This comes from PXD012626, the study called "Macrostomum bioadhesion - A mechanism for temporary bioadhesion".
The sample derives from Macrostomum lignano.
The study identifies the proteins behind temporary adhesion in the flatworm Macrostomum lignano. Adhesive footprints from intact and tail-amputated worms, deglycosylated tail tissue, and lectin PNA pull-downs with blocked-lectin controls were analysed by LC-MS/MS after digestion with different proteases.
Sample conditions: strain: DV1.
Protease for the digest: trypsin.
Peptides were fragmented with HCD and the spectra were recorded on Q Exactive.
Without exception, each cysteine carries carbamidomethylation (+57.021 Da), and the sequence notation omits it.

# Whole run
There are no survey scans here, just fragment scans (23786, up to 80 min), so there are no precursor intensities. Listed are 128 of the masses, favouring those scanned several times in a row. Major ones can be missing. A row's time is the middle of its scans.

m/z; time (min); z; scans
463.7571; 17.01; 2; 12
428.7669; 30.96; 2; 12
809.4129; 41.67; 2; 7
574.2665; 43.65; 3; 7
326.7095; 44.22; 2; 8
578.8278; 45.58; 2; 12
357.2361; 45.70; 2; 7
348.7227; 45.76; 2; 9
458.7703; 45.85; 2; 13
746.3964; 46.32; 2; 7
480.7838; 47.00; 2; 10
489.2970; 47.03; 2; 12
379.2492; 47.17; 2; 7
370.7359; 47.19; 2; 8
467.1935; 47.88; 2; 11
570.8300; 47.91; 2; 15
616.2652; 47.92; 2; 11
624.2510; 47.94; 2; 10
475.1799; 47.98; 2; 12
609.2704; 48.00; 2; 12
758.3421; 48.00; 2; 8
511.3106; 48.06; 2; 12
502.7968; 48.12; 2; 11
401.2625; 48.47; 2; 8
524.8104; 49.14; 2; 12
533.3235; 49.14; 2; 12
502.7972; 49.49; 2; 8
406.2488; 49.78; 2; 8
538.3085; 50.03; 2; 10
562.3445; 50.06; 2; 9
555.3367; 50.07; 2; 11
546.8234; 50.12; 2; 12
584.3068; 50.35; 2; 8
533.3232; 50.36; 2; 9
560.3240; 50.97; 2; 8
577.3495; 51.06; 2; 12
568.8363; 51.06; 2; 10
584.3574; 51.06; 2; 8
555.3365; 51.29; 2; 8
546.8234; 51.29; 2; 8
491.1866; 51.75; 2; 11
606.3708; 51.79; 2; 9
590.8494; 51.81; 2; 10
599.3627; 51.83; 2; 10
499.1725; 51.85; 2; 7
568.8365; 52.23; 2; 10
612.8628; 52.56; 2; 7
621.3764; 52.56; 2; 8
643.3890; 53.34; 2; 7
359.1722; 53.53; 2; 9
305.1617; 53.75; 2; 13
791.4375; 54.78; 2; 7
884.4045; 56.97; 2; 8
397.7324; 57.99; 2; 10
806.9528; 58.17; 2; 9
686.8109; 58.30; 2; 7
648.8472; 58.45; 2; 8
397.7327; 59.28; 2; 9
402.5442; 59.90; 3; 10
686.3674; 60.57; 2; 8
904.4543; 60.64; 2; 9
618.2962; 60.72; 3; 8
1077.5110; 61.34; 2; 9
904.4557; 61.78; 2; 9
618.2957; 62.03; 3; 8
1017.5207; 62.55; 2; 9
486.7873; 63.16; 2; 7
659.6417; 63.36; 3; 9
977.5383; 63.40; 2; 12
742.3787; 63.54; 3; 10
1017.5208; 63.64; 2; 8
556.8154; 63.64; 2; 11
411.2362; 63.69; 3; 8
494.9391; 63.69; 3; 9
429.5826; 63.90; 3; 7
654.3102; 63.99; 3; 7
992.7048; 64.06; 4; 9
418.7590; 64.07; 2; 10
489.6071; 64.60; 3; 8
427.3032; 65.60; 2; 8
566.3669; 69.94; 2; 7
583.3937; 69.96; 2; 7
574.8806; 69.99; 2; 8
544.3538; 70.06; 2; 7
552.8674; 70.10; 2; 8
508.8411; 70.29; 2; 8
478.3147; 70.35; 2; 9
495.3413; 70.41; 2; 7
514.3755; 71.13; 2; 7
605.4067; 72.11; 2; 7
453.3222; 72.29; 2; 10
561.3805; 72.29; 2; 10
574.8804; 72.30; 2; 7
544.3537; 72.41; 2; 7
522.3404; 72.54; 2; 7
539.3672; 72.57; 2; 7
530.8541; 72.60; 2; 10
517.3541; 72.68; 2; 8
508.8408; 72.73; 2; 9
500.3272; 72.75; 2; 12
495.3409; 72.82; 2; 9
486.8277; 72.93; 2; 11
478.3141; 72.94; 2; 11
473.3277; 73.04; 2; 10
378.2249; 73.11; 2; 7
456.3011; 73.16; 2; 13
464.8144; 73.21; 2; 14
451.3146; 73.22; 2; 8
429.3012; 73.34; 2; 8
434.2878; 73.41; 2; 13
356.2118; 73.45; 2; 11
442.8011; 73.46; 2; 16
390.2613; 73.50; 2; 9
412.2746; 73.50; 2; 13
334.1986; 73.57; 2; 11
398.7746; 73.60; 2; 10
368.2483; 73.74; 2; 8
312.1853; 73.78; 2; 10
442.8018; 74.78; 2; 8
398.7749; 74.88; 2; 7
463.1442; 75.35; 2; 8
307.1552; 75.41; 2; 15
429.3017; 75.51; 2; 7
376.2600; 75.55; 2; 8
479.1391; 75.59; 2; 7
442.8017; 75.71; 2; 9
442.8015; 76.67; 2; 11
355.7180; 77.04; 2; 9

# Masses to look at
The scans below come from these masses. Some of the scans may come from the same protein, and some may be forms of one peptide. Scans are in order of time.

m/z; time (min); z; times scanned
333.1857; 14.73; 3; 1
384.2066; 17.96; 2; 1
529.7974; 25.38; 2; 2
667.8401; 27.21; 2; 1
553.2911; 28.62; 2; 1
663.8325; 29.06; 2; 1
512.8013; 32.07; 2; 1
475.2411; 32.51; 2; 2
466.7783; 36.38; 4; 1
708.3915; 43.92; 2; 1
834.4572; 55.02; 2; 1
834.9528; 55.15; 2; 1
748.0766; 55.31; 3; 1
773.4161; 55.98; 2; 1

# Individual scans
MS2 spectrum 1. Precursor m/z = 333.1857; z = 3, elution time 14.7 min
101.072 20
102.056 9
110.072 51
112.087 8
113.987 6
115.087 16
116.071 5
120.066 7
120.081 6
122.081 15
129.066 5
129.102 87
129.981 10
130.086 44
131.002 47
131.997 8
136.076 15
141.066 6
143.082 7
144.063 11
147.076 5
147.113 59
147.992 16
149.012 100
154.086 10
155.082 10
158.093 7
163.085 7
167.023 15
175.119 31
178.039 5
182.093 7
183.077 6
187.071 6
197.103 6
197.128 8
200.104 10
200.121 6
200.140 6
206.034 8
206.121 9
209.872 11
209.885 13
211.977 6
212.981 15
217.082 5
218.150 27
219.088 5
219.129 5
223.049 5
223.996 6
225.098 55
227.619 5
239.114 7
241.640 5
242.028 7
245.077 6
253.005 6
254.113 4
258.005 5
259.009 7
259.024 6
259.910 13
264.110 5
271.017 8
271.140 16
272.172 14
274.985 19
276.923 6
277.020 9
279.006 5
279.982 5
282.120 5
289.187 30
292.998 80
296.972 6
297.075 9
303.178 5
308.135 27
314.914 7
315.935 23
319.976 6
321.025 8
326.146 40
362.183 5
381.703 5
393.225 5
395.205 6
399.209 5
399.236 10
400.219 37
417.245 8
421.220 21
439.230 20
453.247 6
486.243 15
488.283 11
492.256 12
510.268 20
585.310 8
Putative peptide: SHTLAAQAAK 0.99
Protein: acetyl-CoA C-acyltransferase (BOX15_Mlig020026g3, A0A267DFU4)
Matched peaks:
m/z 147.113: y1
m/z 218.150: y2
m/z 289.187: y3
m/z 417.245: y4
m/z 488.283: y5
m/z 225.098: b2
m/z 326.146: b3
m/z 439.230: b4
m/z 510.268: b5
m/z 129.102: y1-H2O
m/z 130.086: y1-NH3
m/z 200.140: y2-H2O
m/z 399.236: y4-H2O
m/z 400.219: y4-NH3
m/z 308.135: b3-H2O
m/z 421.220: b4-H2O
m/z 492.256: b5-H2O
m/z 197.103: a2
m/z 271.140: AAQ internal
m/z 101.072: Imm-Q
m/z 110.072: Imm-H

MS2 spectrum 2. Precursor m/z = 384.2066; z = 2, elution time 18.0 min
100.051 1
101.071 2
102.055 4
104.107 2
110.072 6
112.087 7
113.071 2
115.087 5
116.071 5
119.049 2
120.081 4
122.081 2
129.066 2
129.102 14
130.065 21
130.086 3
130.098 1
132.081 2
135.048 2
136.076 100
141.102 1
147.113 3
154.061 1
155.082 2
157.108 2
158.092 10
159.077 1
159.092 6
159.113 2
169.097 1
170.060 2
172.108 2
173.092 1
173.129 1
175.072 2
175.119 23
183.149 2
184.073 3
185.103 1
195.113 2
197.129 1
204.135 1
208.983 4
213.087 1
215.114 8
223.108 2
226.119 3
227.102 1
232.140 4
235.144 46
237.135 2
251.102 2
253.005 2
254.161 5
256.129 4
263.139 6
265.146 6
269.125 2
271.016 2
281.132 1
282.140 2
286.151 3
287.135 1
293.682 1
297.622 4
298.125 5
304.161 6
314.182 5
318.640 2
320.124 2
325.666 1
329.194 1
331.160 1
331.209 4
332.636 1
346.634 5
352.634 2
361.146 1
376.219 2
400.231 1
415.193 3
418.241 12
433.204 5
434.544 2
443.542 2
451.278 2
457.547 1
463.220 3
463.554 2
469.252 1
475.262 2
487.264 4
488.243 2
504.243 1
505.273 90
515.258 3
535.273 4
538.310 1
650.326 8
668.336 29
Putative peptide: VYSSVGR 0.99
Protein: Prefoldin subunit 1 (BOX15_Mlig007696g2, A0A267GK96)
Matched peaks:
m/z 175.119: y1
m/z 232.140: y2
m/z 331.209: y3
m/z 418.241: y4
m/z 505.273: y5
m/z 668.336: y6
m/z 263.139: b2
m/z 157.108: y1-H2O
m/z 158.092: y1-NH3
m/z 215.114: y2-NH3
m/z 314.182: y3-NH3
m/z 400.231: y4-H2O
m/z 487.264: y5-H2O
m/z 488.243: y5-NH3
m/z 650.326: y6-H2O
m/z 325.666: y6-H2O^2
m/z 235.144: a2
m/z 175.072: SS internal
m/z 223.108: YS-CO internal
m/z 251.102: YS internal
m/z 331.160: SSVG internal
m/z 112.087: Imm-R-NH3
m/z 136.076: Imm-Y

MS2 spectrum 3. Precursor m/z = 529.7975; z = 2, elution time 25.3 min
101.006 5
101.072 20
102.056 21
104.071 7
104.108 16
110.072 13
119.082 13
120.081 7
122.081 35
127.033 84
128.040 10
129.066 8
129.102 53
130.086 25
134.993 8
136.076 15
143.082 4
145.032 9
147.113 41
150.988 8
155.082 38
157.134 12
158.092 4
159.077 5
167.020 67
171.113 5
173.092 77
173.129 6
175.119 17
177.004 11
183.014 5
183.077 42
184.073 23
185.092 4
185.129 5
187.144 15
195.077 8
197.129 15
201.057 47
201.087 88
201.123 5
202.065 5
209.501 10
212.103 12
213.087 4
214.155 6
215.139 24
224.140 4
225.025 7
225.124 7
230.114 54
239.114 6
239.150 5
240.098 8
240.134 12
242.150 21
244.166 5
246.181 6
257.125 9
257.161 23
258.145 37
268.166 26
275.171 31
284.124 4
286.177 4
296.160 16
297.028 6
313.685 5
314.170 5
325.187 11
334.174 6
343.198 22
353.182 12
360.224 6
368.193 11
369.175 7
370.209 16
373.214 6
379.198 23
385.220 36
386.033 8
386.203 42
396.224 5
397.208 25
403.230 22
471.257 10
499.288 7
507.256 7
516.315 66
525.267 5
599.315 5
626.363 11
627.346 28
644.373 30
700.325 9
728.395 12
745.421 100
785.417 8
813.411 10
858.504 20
Putative peptide: EAITQLQQK 0.99
Protein: Prefoldin subunit 1 (BOX15_Mlig007696g2, A0A267GK96)
Matched peaks:
m/z 147.113: y1
m/z 275.171: y2
m/z 403.230: y3
m/z 516.315: y4
m/z 644.373: y5
m/z 745.421: y6
m/z 373.214: y6^2
m/z 858.504: y7
m/z 201.087: b2
m/z 314.170: b3
m/z 129.102: y1-H2O
m/z 130.086: y1-NH3
m/z 257.161: y2-H2O
m/z 258.145: y2-NH3
m/z 385.220: y3-H2O
m/z 386.203: y3-NH3
m/z 499.288: y4-NH3
m/z 627.346: y5-NH3
m/z 728.395: y6-NH3
m/z 183.077: b2-H2O
m/z 296.160: b3-H2O
m/z 397.208: b4-H2O
m/z 525.267: b5-H2O
m/z 102.056: a1
m/z 173.092: a2
m/z 286.177: a3
m/z 157.134: AI-CO internal
m/z 185.129: AI internal
m/z 187.144: IT-CO internal
m/z 197.129: IT-H2O internal
m/z 212.103: TQ-H2O internal
m/z 214.155: QL-CO internal
m/z 215.139: IT internal
m/z 230.114: TQ internal
m/z 242.150: QL internal
m/z 257.125: QQ internal
m/z 325.187: ITQ-H2O internal
m/z 343.198: ITQ internal
m/z 370.209: QLQ internal
m/z 471.257: TQLQ internal
m/z 101.072: Imm-Q

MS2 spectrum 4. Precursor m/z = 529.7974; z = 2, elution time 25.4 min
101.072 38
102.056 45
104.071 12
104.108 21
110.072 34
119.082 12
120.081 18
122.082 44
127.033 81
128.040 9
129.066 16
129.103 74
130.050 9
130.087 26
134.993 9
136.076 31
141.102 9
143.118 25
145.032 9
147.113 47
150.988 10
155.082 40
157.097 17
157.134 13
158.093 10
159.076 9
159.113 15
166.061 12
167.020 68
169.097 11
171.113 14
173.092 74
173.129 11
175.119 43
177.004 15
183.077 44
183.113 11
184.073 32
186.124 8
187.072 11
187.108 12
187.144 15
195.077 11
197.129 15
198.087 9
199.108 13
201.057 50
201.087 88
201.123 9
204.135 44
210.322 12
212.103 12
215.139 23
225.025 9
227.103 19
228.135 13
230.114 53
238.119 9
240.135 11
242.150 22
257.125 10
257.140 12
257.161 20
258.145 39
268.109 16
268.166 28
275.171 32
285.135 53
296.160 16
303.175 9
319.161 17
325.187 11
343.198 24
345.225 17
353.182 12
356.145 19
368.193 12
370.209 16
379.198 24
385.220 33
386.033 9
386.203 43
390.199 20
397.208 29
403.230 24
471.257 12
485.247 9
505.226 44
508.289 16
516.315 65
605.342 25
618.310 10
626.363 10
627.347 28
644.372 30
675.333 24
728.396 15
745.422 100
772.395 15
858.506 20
Same precursor as scan 3 and at about the same time. The peaks in common include scan 3's b2, y1, y2, y3, y4, y5, y6 and y7.
Putative peptide: EAITQLQQK 0.99
Protein: Prefoldin subunit 1 (BOX15_Mlig007696g2, A0A267GK96)
Matched peaks:
m/z 147.113: y1
m/z 275.171: y2
m/z 403.230: y3
m/z 516.315: y4
m/z 644.372: y5
m/z 745.422: y6
m/z 858.506: y7
m/z 201.087: b2
m/z 129.103: y1-H2O
m/z 130.087: y1-NH3
m/z 257.161: y2-H2O
m/z 258.145: y2-NH3
m/z 385.220: y3-H2O
m/z 386.203: y3-NH3
m/z 627.347: y5-NH3
m/z 728.396: y6-NH3
m/z 183.077: b2-H2O
m/z 296.160: b3-H2O
m/z 397.208: b4-H2O
m/z 102.056: a1
m/z 173.092: a2
m/z 325.187: ITQ-H2O internal
m/z 343.198: ITQ internal
m/z 370.209: QLQ internal
m/z 471.257: TQLQ internal
m/z 101.072: Imm-Q

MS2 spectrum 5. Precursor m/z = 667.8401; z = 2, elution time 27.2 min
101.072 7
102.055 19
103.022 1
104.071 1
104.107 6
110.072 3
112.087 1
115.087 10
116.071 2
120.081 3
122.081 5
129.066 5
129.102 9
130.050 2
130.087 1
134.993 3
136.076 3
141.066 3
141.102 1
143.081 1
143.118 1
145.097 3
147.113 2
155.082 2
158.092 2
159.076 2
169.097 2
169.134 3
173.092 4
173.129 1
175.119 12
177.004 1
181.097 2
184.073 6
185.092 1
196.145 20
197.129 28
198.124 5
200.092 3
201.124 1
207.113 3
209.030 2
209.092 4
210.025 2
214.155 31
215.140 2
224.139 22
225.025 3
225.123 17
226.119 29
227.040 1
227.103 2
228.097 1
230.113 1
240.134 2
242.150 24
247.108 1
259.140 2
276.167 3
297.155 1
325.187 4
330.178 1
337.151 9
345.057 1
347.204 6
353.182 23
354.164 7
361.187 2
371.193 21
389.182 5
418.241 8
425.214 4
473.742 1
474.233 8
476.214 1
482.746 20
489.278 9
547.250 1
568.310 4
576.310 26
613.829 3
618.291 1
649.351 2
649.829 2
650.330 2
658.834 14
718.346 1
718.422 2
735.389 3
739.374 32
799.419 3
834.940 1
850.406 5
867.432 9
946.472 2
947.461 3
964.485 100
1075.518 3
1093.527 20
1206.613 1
Putative peptide: QLEPQYSAAATR 0.99
Protein: Uncharacterized protein (BOX15_Mlig002667g1, A0A267EQM4)
Matched peaks:
m/z 175.119: y1
m/z 276.167: y2
m/z 347.204: y3
m/z 418.241: y4
m/z 489.278: y5
m/z 576.310: y6
m/z 739.374: y7
m/z 867.432: y8
m/z 964.485: y9
m/z 482.746: y9^2
m/z 1093.527: y10
m/z 1206.613: y11
m/z 242.150: b2
m/z 371.193: b3
m/z 158.092: y1-NH3
m/z 259.140: y2-NH3
m/z 330.178: y3-NH3
m/z 361.187: y7-H2O^2
m/z 850.406: y8-NH3
m/z 425.214: y8-H2O^2
m/z 946.472: y9-H2O
m/z 947.461: y9-NH3
m/z 473.742: y9-H2O^2
m/z 474.233: y9-NH3^2
m/z 1075.518: y10-H2O
m/z 224.139: b2-H2O
m/z 225.123: b2-NH3
m/z 353.182: b3-H2O
m/z 354.164: b3-NH3
m/z 101.072: a1
m/z 214.155: a2
m/z 658.834: p-H2O^2
m/z 115.087: AA-CO internal
m/z 141.066: SA-H2O internal
m/z 143.081: AA internal
m/z 145.097: AT-CO internal
m/z 155.082: AT-H2O internal
m/z 159.076: SA internal
m/z 173.092: AT internal
m/z 198.124: PQ-CO internal
m/z 209.092: EP-H2O internal
m/z 226.119: PQ internal
m/z 227.103: EP internal
m/z 230.113: SAA internal
m/z 389.182: PQY internal
m/z 476.214: PQYS internal
m/z 547.250: PQYSA internal
m/z 618.291: PQYSAA internal
m/z 102.055: Imm-E
m/z 112.087: Imm-R-NH3
m/z 136.076: Imm-Y

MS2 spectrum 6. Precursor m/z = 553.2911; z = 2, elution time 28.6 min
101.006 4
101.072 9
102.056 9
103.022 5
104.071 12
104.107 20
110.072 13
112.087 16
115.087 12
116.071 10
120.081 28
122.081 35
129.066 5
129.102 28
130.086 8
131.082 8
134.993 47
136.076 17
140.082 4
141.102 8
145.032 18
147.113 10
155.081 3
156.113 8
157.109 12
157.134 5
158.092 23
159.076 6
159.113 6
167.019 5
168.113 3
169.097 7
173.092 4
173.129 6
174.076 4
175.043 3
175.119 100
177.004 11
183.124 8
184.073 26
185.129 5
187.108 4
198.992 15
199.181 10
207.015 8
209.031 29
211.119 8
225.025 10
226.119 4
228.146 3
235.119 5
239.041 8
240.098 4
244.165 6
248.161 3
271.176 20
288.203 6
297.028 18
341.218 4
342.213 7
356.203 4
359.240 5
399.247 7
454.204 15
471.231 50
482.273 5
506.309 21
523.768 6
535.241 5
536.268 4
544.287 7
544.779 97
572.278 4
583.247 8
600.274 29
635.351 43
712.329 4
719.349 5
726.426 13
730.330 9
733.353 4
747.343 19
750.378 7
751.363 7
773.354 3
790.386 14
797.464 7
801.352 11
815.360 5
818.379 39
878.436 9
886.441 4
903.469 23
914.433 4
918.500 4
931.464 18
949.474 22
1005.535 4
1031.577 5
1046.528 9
Putative peptide: RAQDEFALR 0.99
Protein: acetyl-CoA C-acyltransferase (BOX15_Mlig020026g3, A0A267DFU4)
Matched peaks:
m/z 175.119: y1
m/z 288.203: y2
m/z 359.240: y3
m/z 506.309: y4
m/z 635.351: y5
m/z 750.378: y6
m/z 878.436: y7
m/z 949.474: y8
m/z 228.146: b2
m/z 356.203: b3
m/z 471.231: b4
m/z 600.274: b5
m/z 747.343: b6
m/z 818.379: b7
m/z 931.464: b8
m/z 157.109: y1-H2O
m/z 158.092: y1-NH3
m/z 271.176: y2-NH3
m/z 342.213: y3-NH3
m/z 733.353: y6-NH3
m/z 211.119: b2-NH3
m/z 454.204: b4-NH3
m/z 583.247: b5-NH3
m/z 801.352: b7-NH3
m/z 914.433: b8-NH3
m/z 572.278: a5
m/z 719.349: a6
m/z 790.386: a7
m/z 903.469: a8
m/z 544.287: p-H2O^2
m/z 544.779: p-NH3^2
m/z 157.134: AL-CO internal
m/z 185.129: AL internal
m/z 101.072: Imm-Q
m/z 102.056: Imm-E
m/z 112.087: Imm-R-NH3
m/z 120.081: Imm-F

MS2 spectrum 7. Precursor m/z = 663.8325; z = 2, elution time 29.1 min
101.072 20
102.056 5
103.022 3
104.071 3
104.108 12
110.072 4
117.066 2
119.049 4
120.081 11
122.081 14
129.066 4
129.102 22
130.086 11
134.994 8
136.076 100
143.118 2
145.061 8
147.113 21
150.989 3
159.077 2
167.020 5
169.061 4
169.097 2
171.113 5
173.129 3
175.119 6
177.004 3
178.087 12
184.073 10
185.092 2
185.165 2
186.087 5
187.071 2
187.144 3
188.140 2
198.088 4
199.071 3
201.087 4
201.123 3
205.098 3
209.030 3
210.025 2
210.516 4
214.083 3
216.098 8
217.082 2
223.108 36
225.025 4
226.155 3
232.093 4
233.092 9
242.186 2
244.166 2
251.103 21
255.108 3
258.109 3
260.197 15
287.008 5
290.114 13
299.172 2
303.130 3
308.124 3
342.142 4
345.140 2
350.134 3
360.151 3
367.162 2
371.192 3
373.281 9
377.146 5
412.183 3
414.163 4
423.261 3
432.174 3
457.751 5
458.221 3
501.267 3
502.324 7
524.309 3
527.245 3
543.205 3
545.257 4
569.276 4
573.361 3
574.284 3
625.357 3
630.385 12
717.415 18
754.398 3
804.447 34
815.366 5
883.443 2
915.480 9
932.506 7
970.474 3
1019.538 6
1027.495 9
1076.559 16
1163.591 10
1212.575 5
Putative peptide: YSGSQSSGAELLK 0.99
Protein: Uncharacterized protein (BOX15_Mlig002667g1, A0A267EQM4)
Matched peaks:
m/z 147.113: y1
m/z 260.197: y2
m/z 373.281: y3
m/z 502.324: y4
m/z 573.361: y5
m/z 630.385: y6
m/z 717.415: y7
m/z 804.447: y8
m/z 932.506: y9
m/z 1019.538: y10
m/z 1076.559: y11
m/z 1163.591: y12
m/z 251.103: b2
m/z 308.124: b3
m/z 129.102: y1-H2O
m/z 130.086: y1-NH3
m/z 242.186: y2-H2O
m/z 915.480: y9-NH3
m/z 457.751: y9-H2O^2
m/z 501.267: y10-H2O^2
m/z 233.092: b2-H2O
m/z 290.114: b3-H2O
m/z 377.146: b4-H2O
m/z 223.108: a2
m/z 117.066: SG-CO internal
m/z 129.066: GA internal
m/z 145.061: SG internal
m/z 198.088: SQ-H2O internal
m/z 201.087: AE internal
m/z 214.083: SGS-H2O internal
m/z 216.098: SQ internal
m/z 232.093: SGS internal
m/z 258.109: GAE internal
m/z 303.130: SQS internal
m/z 345.140: SGAE internal
m/z 360.151: SGSQ internal
m/z 371.192: GAEL internal
m/z 101.072: Imm-Q
m/z 102.056: Imm-E
m/z 136.076: Imm-Y

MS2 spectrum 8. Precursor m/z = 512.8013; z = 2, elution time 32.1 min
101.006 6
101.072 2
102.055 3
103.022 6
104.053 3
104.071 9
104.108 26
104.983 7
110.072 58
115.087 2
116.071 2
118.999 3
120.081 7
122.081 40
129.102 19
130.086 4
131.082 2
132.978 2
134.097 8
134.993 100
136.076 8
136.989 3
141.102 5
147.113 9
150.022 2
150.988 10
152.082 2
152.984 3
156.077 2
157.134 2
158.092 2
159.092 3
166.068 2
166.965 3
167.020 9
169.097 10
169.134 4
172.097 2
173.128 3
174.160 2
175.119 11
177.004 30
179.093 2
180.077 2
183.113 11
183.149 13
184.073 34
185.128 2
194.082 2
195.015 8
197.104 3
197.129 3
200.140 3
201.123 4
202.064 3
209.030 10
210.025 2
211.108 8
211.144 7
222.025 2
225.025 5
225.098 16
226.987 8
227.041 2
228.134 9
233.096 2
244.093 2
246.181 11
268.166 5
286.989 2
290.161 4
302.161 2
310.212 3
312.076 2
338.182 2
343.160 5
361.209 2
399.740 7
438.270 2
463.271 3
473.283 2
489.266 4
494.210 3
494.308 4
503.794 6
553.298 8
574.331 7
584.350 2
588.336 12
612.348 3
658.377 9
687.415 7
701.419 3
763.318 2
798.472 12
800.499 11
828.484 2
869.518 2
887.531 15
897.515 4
Putative peptide: HSLLTLANR 0.99
Protein: acetyl-CoA C-acyltransferase (BOX15_Mlig020026g3, A0A267DFU4)
Matched peaks:
m/z 175.119: y1
m/z 473.283: y4
m/z 574.331: y5
m/z 687.415: y6
m/z 800.499: y7
m/z 887.531: y8
m/z 225.098: b2
m/z 338.182: b3
m/z 158.092: y1-NH3
m/z 869.518: y8-H2O
m/z 197.104: a2
m/z 503.794: p-H2O^2
m/z 110.072: Imm-H
Further peaks fit a co-eluting peptide: LNPIVQDVK (2+), giving y1 147.113, b2 228.134, y2 246.181, y3 361.209, b4 438.270, y4 489.266, y5 588.336, y6 701.419, y7 798.472

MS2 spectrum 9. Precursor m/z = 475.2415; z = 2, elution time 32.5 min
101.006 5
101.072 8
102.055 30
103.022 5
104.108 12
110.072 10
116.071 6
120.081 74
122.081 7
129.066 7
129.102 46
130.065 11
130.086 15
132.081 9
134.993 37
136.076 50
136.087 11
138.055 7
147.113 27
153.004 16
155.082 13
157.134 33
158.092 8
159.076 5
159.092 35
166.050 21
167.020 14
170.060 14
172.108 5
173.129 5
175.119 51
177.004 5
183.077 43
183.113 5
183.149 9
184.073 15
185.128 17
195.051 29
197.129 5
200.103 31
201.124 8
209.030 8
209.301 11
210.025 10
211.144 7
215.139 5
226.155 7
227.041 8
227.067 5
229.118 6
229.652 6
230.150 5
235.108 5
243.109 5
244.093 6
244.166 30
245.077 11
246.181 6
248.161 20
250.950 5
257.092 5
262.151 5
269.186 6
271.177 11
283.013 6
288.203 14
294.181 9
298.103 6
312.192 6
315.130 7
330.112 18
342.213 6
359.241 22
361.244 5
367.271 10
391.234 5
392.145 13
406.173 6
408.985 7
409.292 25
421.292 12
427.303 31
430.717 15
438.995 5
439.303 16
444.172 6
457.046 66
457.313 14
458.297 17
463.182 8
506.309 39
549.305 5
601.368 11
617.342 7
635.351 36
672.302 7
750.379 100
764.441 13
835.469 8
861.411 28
Against scan 6, this peptide measures about 156.10 Da lighter. The peaks in common include scan 6's y1, y2, y3, y4, y5 and y6. Moved by the same mass: that scan's b3 to 200.103 (b2 here), b4 to 315.130 (b3 here), b5 to 444.172 (b4 here).
Putative peptide: AQDEFALR 0.99
Protein: acetyl-CoA C-acyltransferase (BOX15_Mlig020026g3, A0A267DFU4)
Matched peaks:
m/z 175.119: y1
m/z 288.203: y2
m/z 359.241: y3
m/z 506.309: y4
m/z 635.351: y5
m/z 750.379: y6
m/z 200.103: b2
m/z 315.130: b3
m/z 444.172: b4
m/z 158.092: y1-NH3
m/z 271.177: y2-NH3
m/z 342.213: y3-NH3
m/z 617.342: y5-H2O
m/z 861.411: y7-NH3
m/z 430.717: y7-H2O^2
m/z 183.077: b2-NH3
m/z 298.103: b3-NH3
m/z 172.108: a2
m/z 392.145: DEF internal
m/z 463.182: DEFA internal
m/z 101.072: Imm-Q
m/z 102.055: Imm-E
m/z 120.081: Imm-F

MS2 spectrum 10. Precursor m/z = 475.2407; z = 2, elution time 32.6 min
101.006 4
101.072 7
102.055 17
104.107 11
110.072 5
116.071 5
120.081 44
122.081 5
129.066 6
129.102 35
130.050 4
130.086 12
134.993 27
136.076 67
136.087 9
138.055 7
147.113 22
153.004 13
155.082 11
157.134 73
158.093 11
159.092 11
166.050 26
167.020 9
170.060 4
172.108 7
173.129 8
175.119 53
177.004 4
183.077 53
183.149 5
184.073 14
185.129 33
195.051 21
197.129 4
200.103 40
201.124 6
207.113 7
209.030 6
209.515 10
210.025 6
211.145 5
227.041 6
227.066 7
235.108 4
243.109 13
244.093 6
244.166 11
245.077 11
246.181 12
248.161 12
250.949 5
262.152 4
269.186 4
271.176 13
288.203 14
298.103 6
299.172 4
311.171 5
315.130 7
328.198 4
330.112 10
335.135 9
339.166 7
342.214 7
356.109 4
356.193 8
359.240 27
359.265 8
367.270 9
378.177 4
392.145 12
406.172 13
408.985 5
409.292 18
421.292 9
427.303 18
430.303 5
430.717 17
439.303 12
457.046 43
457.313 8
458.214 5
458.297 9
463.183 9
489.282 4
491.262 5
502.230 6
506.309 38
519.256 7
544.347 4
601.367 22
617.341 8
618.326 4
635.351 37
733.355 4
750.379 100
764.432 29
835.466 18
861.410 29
The same precursor as scan 9 and at about the same time. The peaks in common include that scan's b2, b3, y1, y2, y3, y4, y5 and y6.
Putative peptide: AQDEFALR 0.99
Protein: acetyl-CoA C-acyltransferase (BOX15_Mlig020026g3, A0A267DFU4)
Matched peaks:
m/z 175.119: y1
m/z 288.203: y2
m/z 359.240: y3
m/z 506.309: y4
m/z 635.351: y5
m/z 750.379: y6
m/z 200.103: b2
m/z 315.130: b3
m/z 158.093: y1-NH3
m/z 271.176: y2-NH3
m/z 342.214: y3-NH3
m/z 489.282: y4-NH3
m/z 617.341: y5-H2O
m/z 618.326: y5-NH3
m/z 733.355: y6-NH3
m/z 861.410: y7-NH3
m/z 430.717: y7-H2O^2
m/z 183.077: b2-NH3
m/z 298.103: b3-NH3
m/z 172.108: a2
m/z 392.145: DEF internal
m/z 463.183: DEFA internal
m/z 101.072: Imm-Q
m/z 102.055: Imm-E
m/z 120.081: Imm-F
Further peaks fit a co-eluting peptide: LAYGNALVK (2+), giving y1 147.113, b2 185.129, y2 246.181, y3 359.265, y4 430.303, b5 519.256, y5 544.347, y6 601.367, y7 764.432, y8 835.466

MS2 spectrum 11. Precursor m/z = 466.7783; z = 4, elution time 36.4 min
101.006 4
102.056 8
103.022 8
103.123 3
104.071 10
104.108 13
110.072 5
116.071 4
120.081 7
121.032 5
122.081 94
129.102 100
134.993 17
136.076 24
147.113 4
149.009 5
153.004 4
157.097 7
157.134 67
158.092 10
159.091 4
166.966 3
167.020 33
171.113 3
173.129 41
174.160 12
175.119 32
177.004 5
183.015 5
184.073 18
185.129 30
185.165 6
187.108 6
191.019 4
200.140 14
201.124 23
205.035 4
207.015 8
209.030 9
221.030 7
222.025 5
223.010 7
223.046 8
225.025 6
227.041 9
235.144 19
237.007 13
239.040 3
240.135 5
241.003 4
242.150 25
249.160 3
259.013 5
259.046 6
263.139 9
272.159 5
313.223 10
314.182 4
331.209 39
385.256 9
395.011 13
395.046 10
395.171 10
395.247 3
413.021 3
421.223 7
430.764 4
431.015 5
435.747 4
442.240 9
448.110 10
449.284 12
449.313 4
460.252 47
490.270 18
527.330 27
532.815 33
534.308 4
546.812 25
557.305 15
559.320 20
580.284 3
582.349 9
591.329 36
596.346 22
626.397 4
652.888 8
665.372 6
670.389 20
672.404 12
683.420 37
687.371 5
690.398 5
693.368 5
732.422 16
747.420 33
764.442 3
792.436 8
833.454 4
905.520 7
Putative peptide: SLAKPDRPNIVLVEGVR as its M+1 isotope 0.99
Protein: acetyl-CoA C-acyltransferase (BOX15_Mlig020026g3, A0A267DFU4)
Matched peaks:
m/z 175.119: y1
m/z 331.209: y3
m/z 460.252: y4
m/z 559.320: y5
m/z 672.404: y6
m/z 732.422: y13^2
m/z 201.124: b2
m/z 272.159: b3
m/z 249.160: b5^2
m/z 490.270: b9^2
m/z 546.812: b10^2
m/z 596.346: b11^2
m/z 652.888: b12^2
m/z 158.092: y1-NH3
m/z 314.182: y3-NH3
m/z 442.240: y4-H2O
m/z 173.129: a2
m/z 313.223: LAK internal
m/z 580.284: PDRPN internal
m/z 693.368: PDRPNI internal
m/z 102.056: Imm-E

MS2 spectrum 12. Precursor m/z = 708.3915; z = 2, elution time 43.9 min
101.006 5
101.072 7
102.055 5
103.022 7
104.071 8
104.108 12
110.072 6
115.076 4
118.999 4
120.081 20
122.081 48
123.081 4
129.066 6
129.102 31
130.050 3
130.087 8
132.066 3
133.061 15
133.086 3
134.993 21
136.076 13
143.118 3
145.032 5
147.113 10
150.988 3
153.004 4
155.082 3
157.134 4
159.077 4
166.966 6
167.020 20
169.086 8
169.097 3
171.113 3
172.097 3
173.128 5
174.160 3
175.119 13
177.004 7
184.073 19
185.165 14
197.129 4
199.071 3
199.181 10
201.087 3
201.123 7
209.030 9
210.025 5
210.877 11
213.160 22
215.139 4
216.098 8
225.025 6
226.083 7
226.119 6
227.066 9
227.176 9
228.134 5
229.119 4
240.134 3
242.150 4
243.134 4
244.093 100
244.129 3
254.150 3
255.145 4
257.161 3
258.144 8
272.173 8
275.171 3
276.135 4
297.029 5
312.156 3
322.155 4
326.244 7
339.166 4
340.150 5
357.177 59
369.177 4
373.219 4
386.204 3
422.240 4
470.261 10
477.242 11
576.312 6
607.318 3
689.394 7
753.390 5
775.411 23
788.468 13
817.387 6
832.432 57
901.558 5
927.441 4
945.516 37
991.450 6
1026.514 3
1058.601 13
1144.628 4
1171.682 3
Putative peptide: DQLLLGPAYATPR as its M+1 isotope 0.99
Protein: acetyl-CoA C-acyltransferase (BOX15_Mlig020026g3, A0A267DFU4)
Matched peaks:
m/z 175.119: y1
m/z 272.173: y2
m/z 373.219: y3
m/z 607.318: y5
m/z 775.411: y7
m/z 832.432: y8
m/z 945.516: y9
m/z 1058.601: y10
m/z 1171.682: y11
m/z 244.093: b2
m/z 357.177: b3
m/z 470.261: b4
m/z 255.145: y2-NH3
m/z 226.083: b2-H2O
m/z 227.066: b2-NH3
m/z 339.166: b3-H2O
m/z 340.150: b3-NH3
m/z 216.098: a2
m/z 226.119: GPA internal
m/z 101.072: Imm-Q
m/z 136.076: Imm-Y

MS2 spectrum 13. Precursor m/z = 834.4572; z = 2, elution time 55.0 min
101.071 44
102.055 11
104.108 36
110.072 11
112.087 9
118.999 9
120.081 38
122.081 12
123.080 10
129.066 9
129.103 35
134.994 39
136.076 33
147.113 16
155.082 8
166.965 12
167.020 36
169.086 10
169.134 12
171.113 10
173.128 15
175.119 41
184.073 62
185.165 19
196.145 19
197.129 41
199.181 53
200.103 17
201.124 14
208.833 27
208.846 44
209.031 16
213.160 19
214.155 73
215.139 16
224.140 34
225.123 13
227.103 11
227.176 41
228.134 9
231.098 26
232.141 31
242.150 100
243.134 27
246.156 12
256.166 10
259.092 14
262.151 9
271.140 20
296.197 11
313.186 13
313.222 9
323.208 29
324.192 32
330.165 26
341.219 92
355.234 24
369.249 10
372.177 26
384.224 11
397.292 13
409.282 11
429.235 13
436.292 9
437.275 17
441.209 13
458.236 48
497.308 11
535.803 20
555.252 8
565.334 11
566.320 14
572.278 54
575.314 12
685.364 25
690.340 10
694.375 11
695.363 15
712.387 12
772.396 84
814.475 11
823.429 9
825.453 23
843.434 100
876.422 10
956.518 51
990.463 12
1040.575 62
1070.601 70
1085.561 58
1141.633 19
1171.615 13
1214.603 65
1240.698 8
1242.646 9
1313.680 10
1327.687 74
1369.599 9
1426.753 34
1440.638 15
Putative peptide: QLVLEELASINPEGR 0.99
Protein: Prefoldin subunit 1 (BOX15_Mlig007696g2, A0A267GK96)
Matched peaks:
m/z 175.119: y1
m/z 232.141: y2
m/z 458.236: y4
m/z 572.278: y5
m/z 685.364: y6
m/z 772.396: y7
m/z 843.434: y8
m/z 956.518: y9
m/z 1085.561: y10
m/z 1214.603: y11
m/z 1327.687: y12
m/z 1426.753: y13
m/z 242.150: b2
m/z 341.219: b3
m/z 712.387: b6
m/z 441.209: y4-NH3
m/z 555.252: y5-NH3
m/z 224.140: b2-H2O
m/z 225.123: b2-NH3
m/z 323.208: b3-H2O
m/z 324.192: b3-NH3
m/z 436.292: b4-H2O
m/z 437.275: b4-NH3
m/z 565.334: b5-H2O
m/z 566.320: b5-NH3
m/z 694.375: b6-H2O
m/z 695.363: b6-NH3
m/z 101.071: a1
m/z 214.155: a2
m/z 313.222: a3
m/z 825.453: p-H2O^2
m/z 173.128: SI-CO internal
m/z 185.165: LV-CO internal
m/z 201.124: SI internal
m/z 213.160: LV internal
m/z 215.139: LE-CO internal
m/z 227.103: PE internal
m/z 228.134: IN internal
m/z 231.098: EE-CO internal
m/z 243.134: LE internal
m/z 259.092: EE internal
m/z 372.177: LEE internal
m/z 102.055: Imm-E
m/z 112.087: Imm-R-NH3

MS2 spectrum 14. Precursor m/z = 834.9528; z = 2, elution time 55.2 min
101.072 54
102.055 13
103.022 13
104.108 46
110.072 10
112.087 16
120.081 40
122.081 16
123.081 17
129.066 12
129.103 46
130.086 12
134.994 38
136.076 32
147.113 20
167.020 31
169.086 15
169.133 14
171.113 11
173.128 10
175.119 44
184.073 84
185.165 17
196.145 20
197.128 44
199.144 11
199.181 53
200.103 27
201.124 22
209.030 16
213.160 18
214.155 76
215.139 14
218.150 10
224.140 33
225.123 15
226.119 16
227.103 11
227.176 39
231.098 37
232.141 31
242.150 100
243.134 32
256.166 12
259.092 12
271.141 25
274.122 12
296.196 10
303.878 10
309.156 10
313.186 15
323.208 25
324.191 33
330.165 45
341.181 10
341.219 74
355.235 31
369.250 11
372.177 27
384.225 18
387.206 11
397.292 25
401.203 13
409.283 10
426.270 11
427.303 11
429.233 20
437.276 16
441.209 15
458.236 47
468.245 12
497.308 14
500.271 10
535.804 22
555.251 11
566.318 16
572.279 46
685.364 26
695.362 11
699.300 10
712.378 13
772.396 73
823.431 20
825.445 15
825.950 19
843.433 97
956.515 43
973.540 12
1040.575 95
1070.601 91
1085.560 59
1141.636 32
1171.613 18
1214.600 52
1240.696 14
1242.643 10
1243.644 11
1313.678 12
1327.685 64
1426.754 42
Putative peptide: QLVLEELASINPEGR as its M+1 isotope 0.99
Protein: Prefoldin subunit 1 (BOX15_Mlig007696g2, A0A267GK96)
Matched peaks:
m/z 175.119: y1
m/z 232.141: y2
m/z 458.236: y4
m/z 572.279: y5
m/z 685.364: y6
m/z 772.396: y7
m/z 843.433: y8
m/z 956.515: y9
m/z 1085.560: y10
m/z 1214.600: y11
m/z 1327.685: y12
m/z 1426.754: y13
m/z 242.150: b2
m/z 341.219: b3
m/z 441.209: y4-NH3
m/z 555.251: y5-NH3
m/z 224.140: b2-H2O
m/z 225.123: b2-NH3
m/z 323.208: b3-H2O
m/z 324.191: b3-NH3
m/z 437.276: b4-NH3
m/z 566.318: b5-NH3
m/z 695.362: b6-NH3
m/z 101.072: a1
m/z 214.155: a2
m/z 825.445: p-H2O^2
m/z 173.128: SI-CO internal
m/z 185.165: LV-CO internal
m/z 201.124: SI internal
m/z 213.160: LV internal
m/z 215.139: LE-CO internal
m/z 227.103: PE internal
m/z 231.098: EE-CO internal
m/z 243.134: LE internal
m/z 259.092: EE internal
m/z 372.177: LEE internal
m/z 401.203: ELAS internal
m/z 102.055: Imm-E
m/z 112.087: Imm-R-NH3
m/z 825.950: p-H2O^2 iso1

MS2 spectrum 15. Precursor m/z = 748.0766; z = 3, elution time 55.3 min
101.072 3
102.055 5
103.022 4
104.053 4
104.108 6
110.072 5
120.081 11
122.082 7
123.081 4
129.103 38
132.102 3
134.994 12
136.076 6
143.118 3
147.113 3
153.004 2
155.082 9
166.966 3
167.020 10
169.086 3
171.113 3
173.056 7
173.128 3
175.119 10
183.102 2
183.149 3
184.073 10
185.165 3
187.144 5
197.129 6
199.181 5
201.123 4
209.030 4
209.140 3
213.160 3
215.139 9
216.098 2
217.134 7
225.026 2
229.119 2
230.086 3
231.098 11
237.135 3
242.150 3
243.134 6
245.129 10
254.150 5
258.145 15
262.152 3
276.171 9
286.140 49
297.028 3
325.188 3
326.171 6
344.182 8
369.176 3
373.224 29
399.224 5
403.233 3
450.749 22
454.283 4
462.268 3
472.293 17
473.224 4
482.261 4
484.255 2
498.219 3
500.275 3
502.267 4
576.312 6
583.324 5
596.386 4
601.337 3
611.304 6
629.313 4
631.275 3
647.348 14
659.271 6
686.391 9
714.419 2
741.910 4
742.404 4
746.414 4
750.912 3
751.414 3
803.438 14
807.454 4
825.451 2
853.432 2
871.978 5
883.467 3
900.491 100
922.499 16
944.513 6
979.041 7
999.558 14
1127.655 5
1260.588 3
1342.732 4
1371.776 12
Putative peptide: DGLLTEIEPFKVPGVANTVSR 0.99
Protein: acetyl-CoA C-acyltransferase (BOX15_Mlig020026g3, A0A267DFU4)
Matched peaks:
m/z 175.119: y1
m/z 262.152: y2
m/z 462.268: y4
m/z 576.312: y5
m/z 647.348: y6
m/z 746.414: y7
m/z 803.438: y8
m/z 900.491: y9
m/z 450.749: y9^2
m/z 999.558: y10
m/z 1127.655: y11
m/z 1371.776: y13
m/z 686.391: y13^2
m/z 750.912: y14^2
m/z 807.454: y15^2
m/z 871.978: y16^2
m/z 922.499: y17^2
m/z 979.041: y18^2
m/z 173.056: b2
m/z 286.140: b3
m/z 399.224: b4
m/z 500.275: b5
m/z 629.313: b6
m/z 742.404: b7
m/z 1342.732: b12
m/z 883.467: y9-NH3
m/z 741.910: y14-H2O^2
m/z 482.261: b5-H2O
m/z 611.304: b6-H2O
m/z 853.432: b8-H2O
m/z 825.451: b16-NH3^2
m/z 258.145: a3
m/z 143.118: GL-CO internal
m/z 155.082: PG internal
m/z 171.113: GL internal
m/z 173.128: TV-CO internal
m/z 187.144: LT-CO internal
m/z 197.129: VP internal
m/z 201.123: TV internal
m/z 215.139: LT internal
m/z 216.098: NT internal
m/z 217.134: PF-CO internal
m/z 231.098: TE internal
m/z 243.134: EI internal
m/z 245.129: PF internal
m/z 254.150: VPG internal
m/z 276.171: FK internal
m/z 325.188: PGVA internal
m/z 326.171: LTE-H2O internal
m/z 344.182: LTE internal
m/z 373.224: PFK internal
m/z 472.293: PFKV internal
m/z 473.224: TEIE internal
m/z 502.267: EPFK internal
m/z 102.055: Imm-E
m/z 120.081: Imm-F
m/z 751.414: y14^2 iso1

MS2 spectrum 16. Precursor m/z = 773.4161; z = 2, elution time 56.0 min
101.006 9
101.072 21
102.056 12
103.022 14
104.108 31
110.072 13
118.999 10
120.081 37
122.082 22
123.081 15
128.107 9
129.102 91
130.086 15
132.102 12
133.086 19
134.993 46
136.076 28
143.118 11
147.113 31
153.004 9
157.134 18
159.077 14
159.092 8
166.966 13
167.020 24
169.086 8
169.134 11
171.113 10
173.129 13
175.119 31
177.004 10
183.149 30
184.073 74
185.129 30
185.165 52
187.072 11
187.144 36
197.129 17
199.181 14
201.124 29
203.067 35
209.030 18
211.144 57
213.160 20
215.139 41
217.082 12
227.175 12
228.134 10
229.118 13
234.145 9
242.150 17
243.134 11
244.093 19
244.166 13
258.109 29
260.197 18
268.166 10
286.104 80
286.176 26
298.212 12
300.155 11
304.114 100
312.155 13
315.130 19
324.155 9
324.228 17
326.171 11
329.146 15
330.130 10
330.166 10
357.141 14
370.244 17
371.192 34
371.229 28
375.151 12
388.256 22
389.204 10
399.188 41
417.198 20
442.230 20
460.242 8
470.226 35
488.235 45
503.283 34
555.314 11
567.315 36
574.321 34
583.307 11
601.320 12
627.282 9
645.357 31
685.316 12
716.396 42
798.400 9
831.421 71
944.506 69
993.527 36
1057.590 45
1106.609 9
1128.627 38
Putative peptide: SDTLALLDAAADQLK as its M+1 isotope 0.99
Protein: Uncharacterized protein (BOX15_Mlig002667g1, A0A267EQM4)
Matched peaks:
m/z 147.113: y1
m/z 260.197: y2
m/z 388.256: y3
m/z 503.283: y4
m/z 574.321: y5
m/z 645.357: y6
m/z 716.396: y7
m/z 831.421: y8
m/z 944.506: y9
m/z 1057.590: y10
m/z 1128.627: y11
m/z 203.067: b2
m/z 304.114: b3
m/z 417.198: b4
m/z 488.235: b5
m/z 601.320: b6
m/z 129.102: y1-H2O
m/z 130.086: y1-NH3
m/z 370.244: y3-H2O
m/z 371.229: y3-NH3
m/z 286.104: b3-H2O
m/z 399.188: b4-H2O
m/z 470.226: b5-H2O
m/z 583.307: b6-H2O
m/z 389.204: a4
m/z 460.242: a5
m/z 258.109: DAA internal
m/z 268.166: TLA-H2O internal
m/z 286.176: TLA internal
m/z 298.212: LAL internal
m/z 300.155: LDA internal
m/z 312.155: DTL-H2O internal
m/z 315.130: ADQ internal
m/z 329.146: DAAA internal
m/z 330.166: DTL internal
m/z 371.192: LDAA internal
m/z 101.072: Imm-Q

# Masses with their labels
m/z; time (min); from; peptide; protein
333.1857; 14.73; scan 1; SHTLAAQAAK; acetyl-CoA C-acyltransferase (A0A267DFU4)
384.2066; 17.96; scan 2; VYSSVGR; Prefoldin subunit 1 (A0A267GK96)
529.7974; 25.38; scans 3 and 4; EAITQLQQK; Prefoldin subunit 1 (A0A267GK96)
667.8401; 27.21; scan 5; QLEPQYSAAATR; Uncharacterized protein (A0A267EQM4)
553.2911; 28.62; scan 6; RAQDEFALR; acetyl-CoA C-acyltransferase (A0A267DFU4)
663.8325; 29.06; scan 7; YSGSQSSGAELLK; Uncharacterized protein (A0A267EQM4)
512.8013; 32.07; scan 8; HSLLTLANR; acetyl-CoA C-acyltransferase (A0A267DFU4)
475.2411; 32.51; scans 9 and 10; AQDEFALR; acetyl-CoA C-acyltransferase (A0A267DFU4)
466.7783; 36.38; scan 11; SLAKPDRPNIVLVEGVR as its M+1 isotope; acetyl-CoA C-acyltransferase (A0A267DFU4)
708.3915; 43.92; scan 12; DQLLLGPAYATPR as its M+1 isotope; acetyl-CoA C-acyltransferase (A0A267DFU4)
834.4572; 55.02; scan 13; QLVLEELASINPEGR; Prefoldin subunit 1 (A0A267GK96)
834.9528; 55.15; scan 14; QLVLEELASINPEGR as its M+1 isotope; Prefoldin subunit 1 (A0A267GK96)
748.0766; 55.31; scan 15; DGLLTEIEPFKVPGVANTVSR; acetyl-CoA C-acyltransferase (A0A267DFU4)
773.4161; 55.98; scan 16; SDTLALLDAAADQLK as its M+1 isotope; Uncharacterized protein (A0A267EQM4)

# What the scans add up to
- Scans 1, 6, 8, 9, 10, 11, 12 and 15: 7 peptides of acetyl-CoA C-acyltransferase (BOX15_Mlig020026g3, A0A267DFU4). These scans cover residues 46-62, 83-91, 241-280 and 352-364 of its 478 residues.
- Scans 2, 3, 4, 13 and 14: 3 peptides of Prefoldin subunit 1 (BOX15_Mlig007696g2, A0A267GK96). These scans cover residues 12-20 and 46-67 of its 123 residues.
- Scans 5, 7 and 16: 3 peptides of Uncharacterized protein (BOX15_Mlig002667g1, A0A267EQM4). These scans cover residues 64-75, 181-195 and 350-362 of its 626 residues.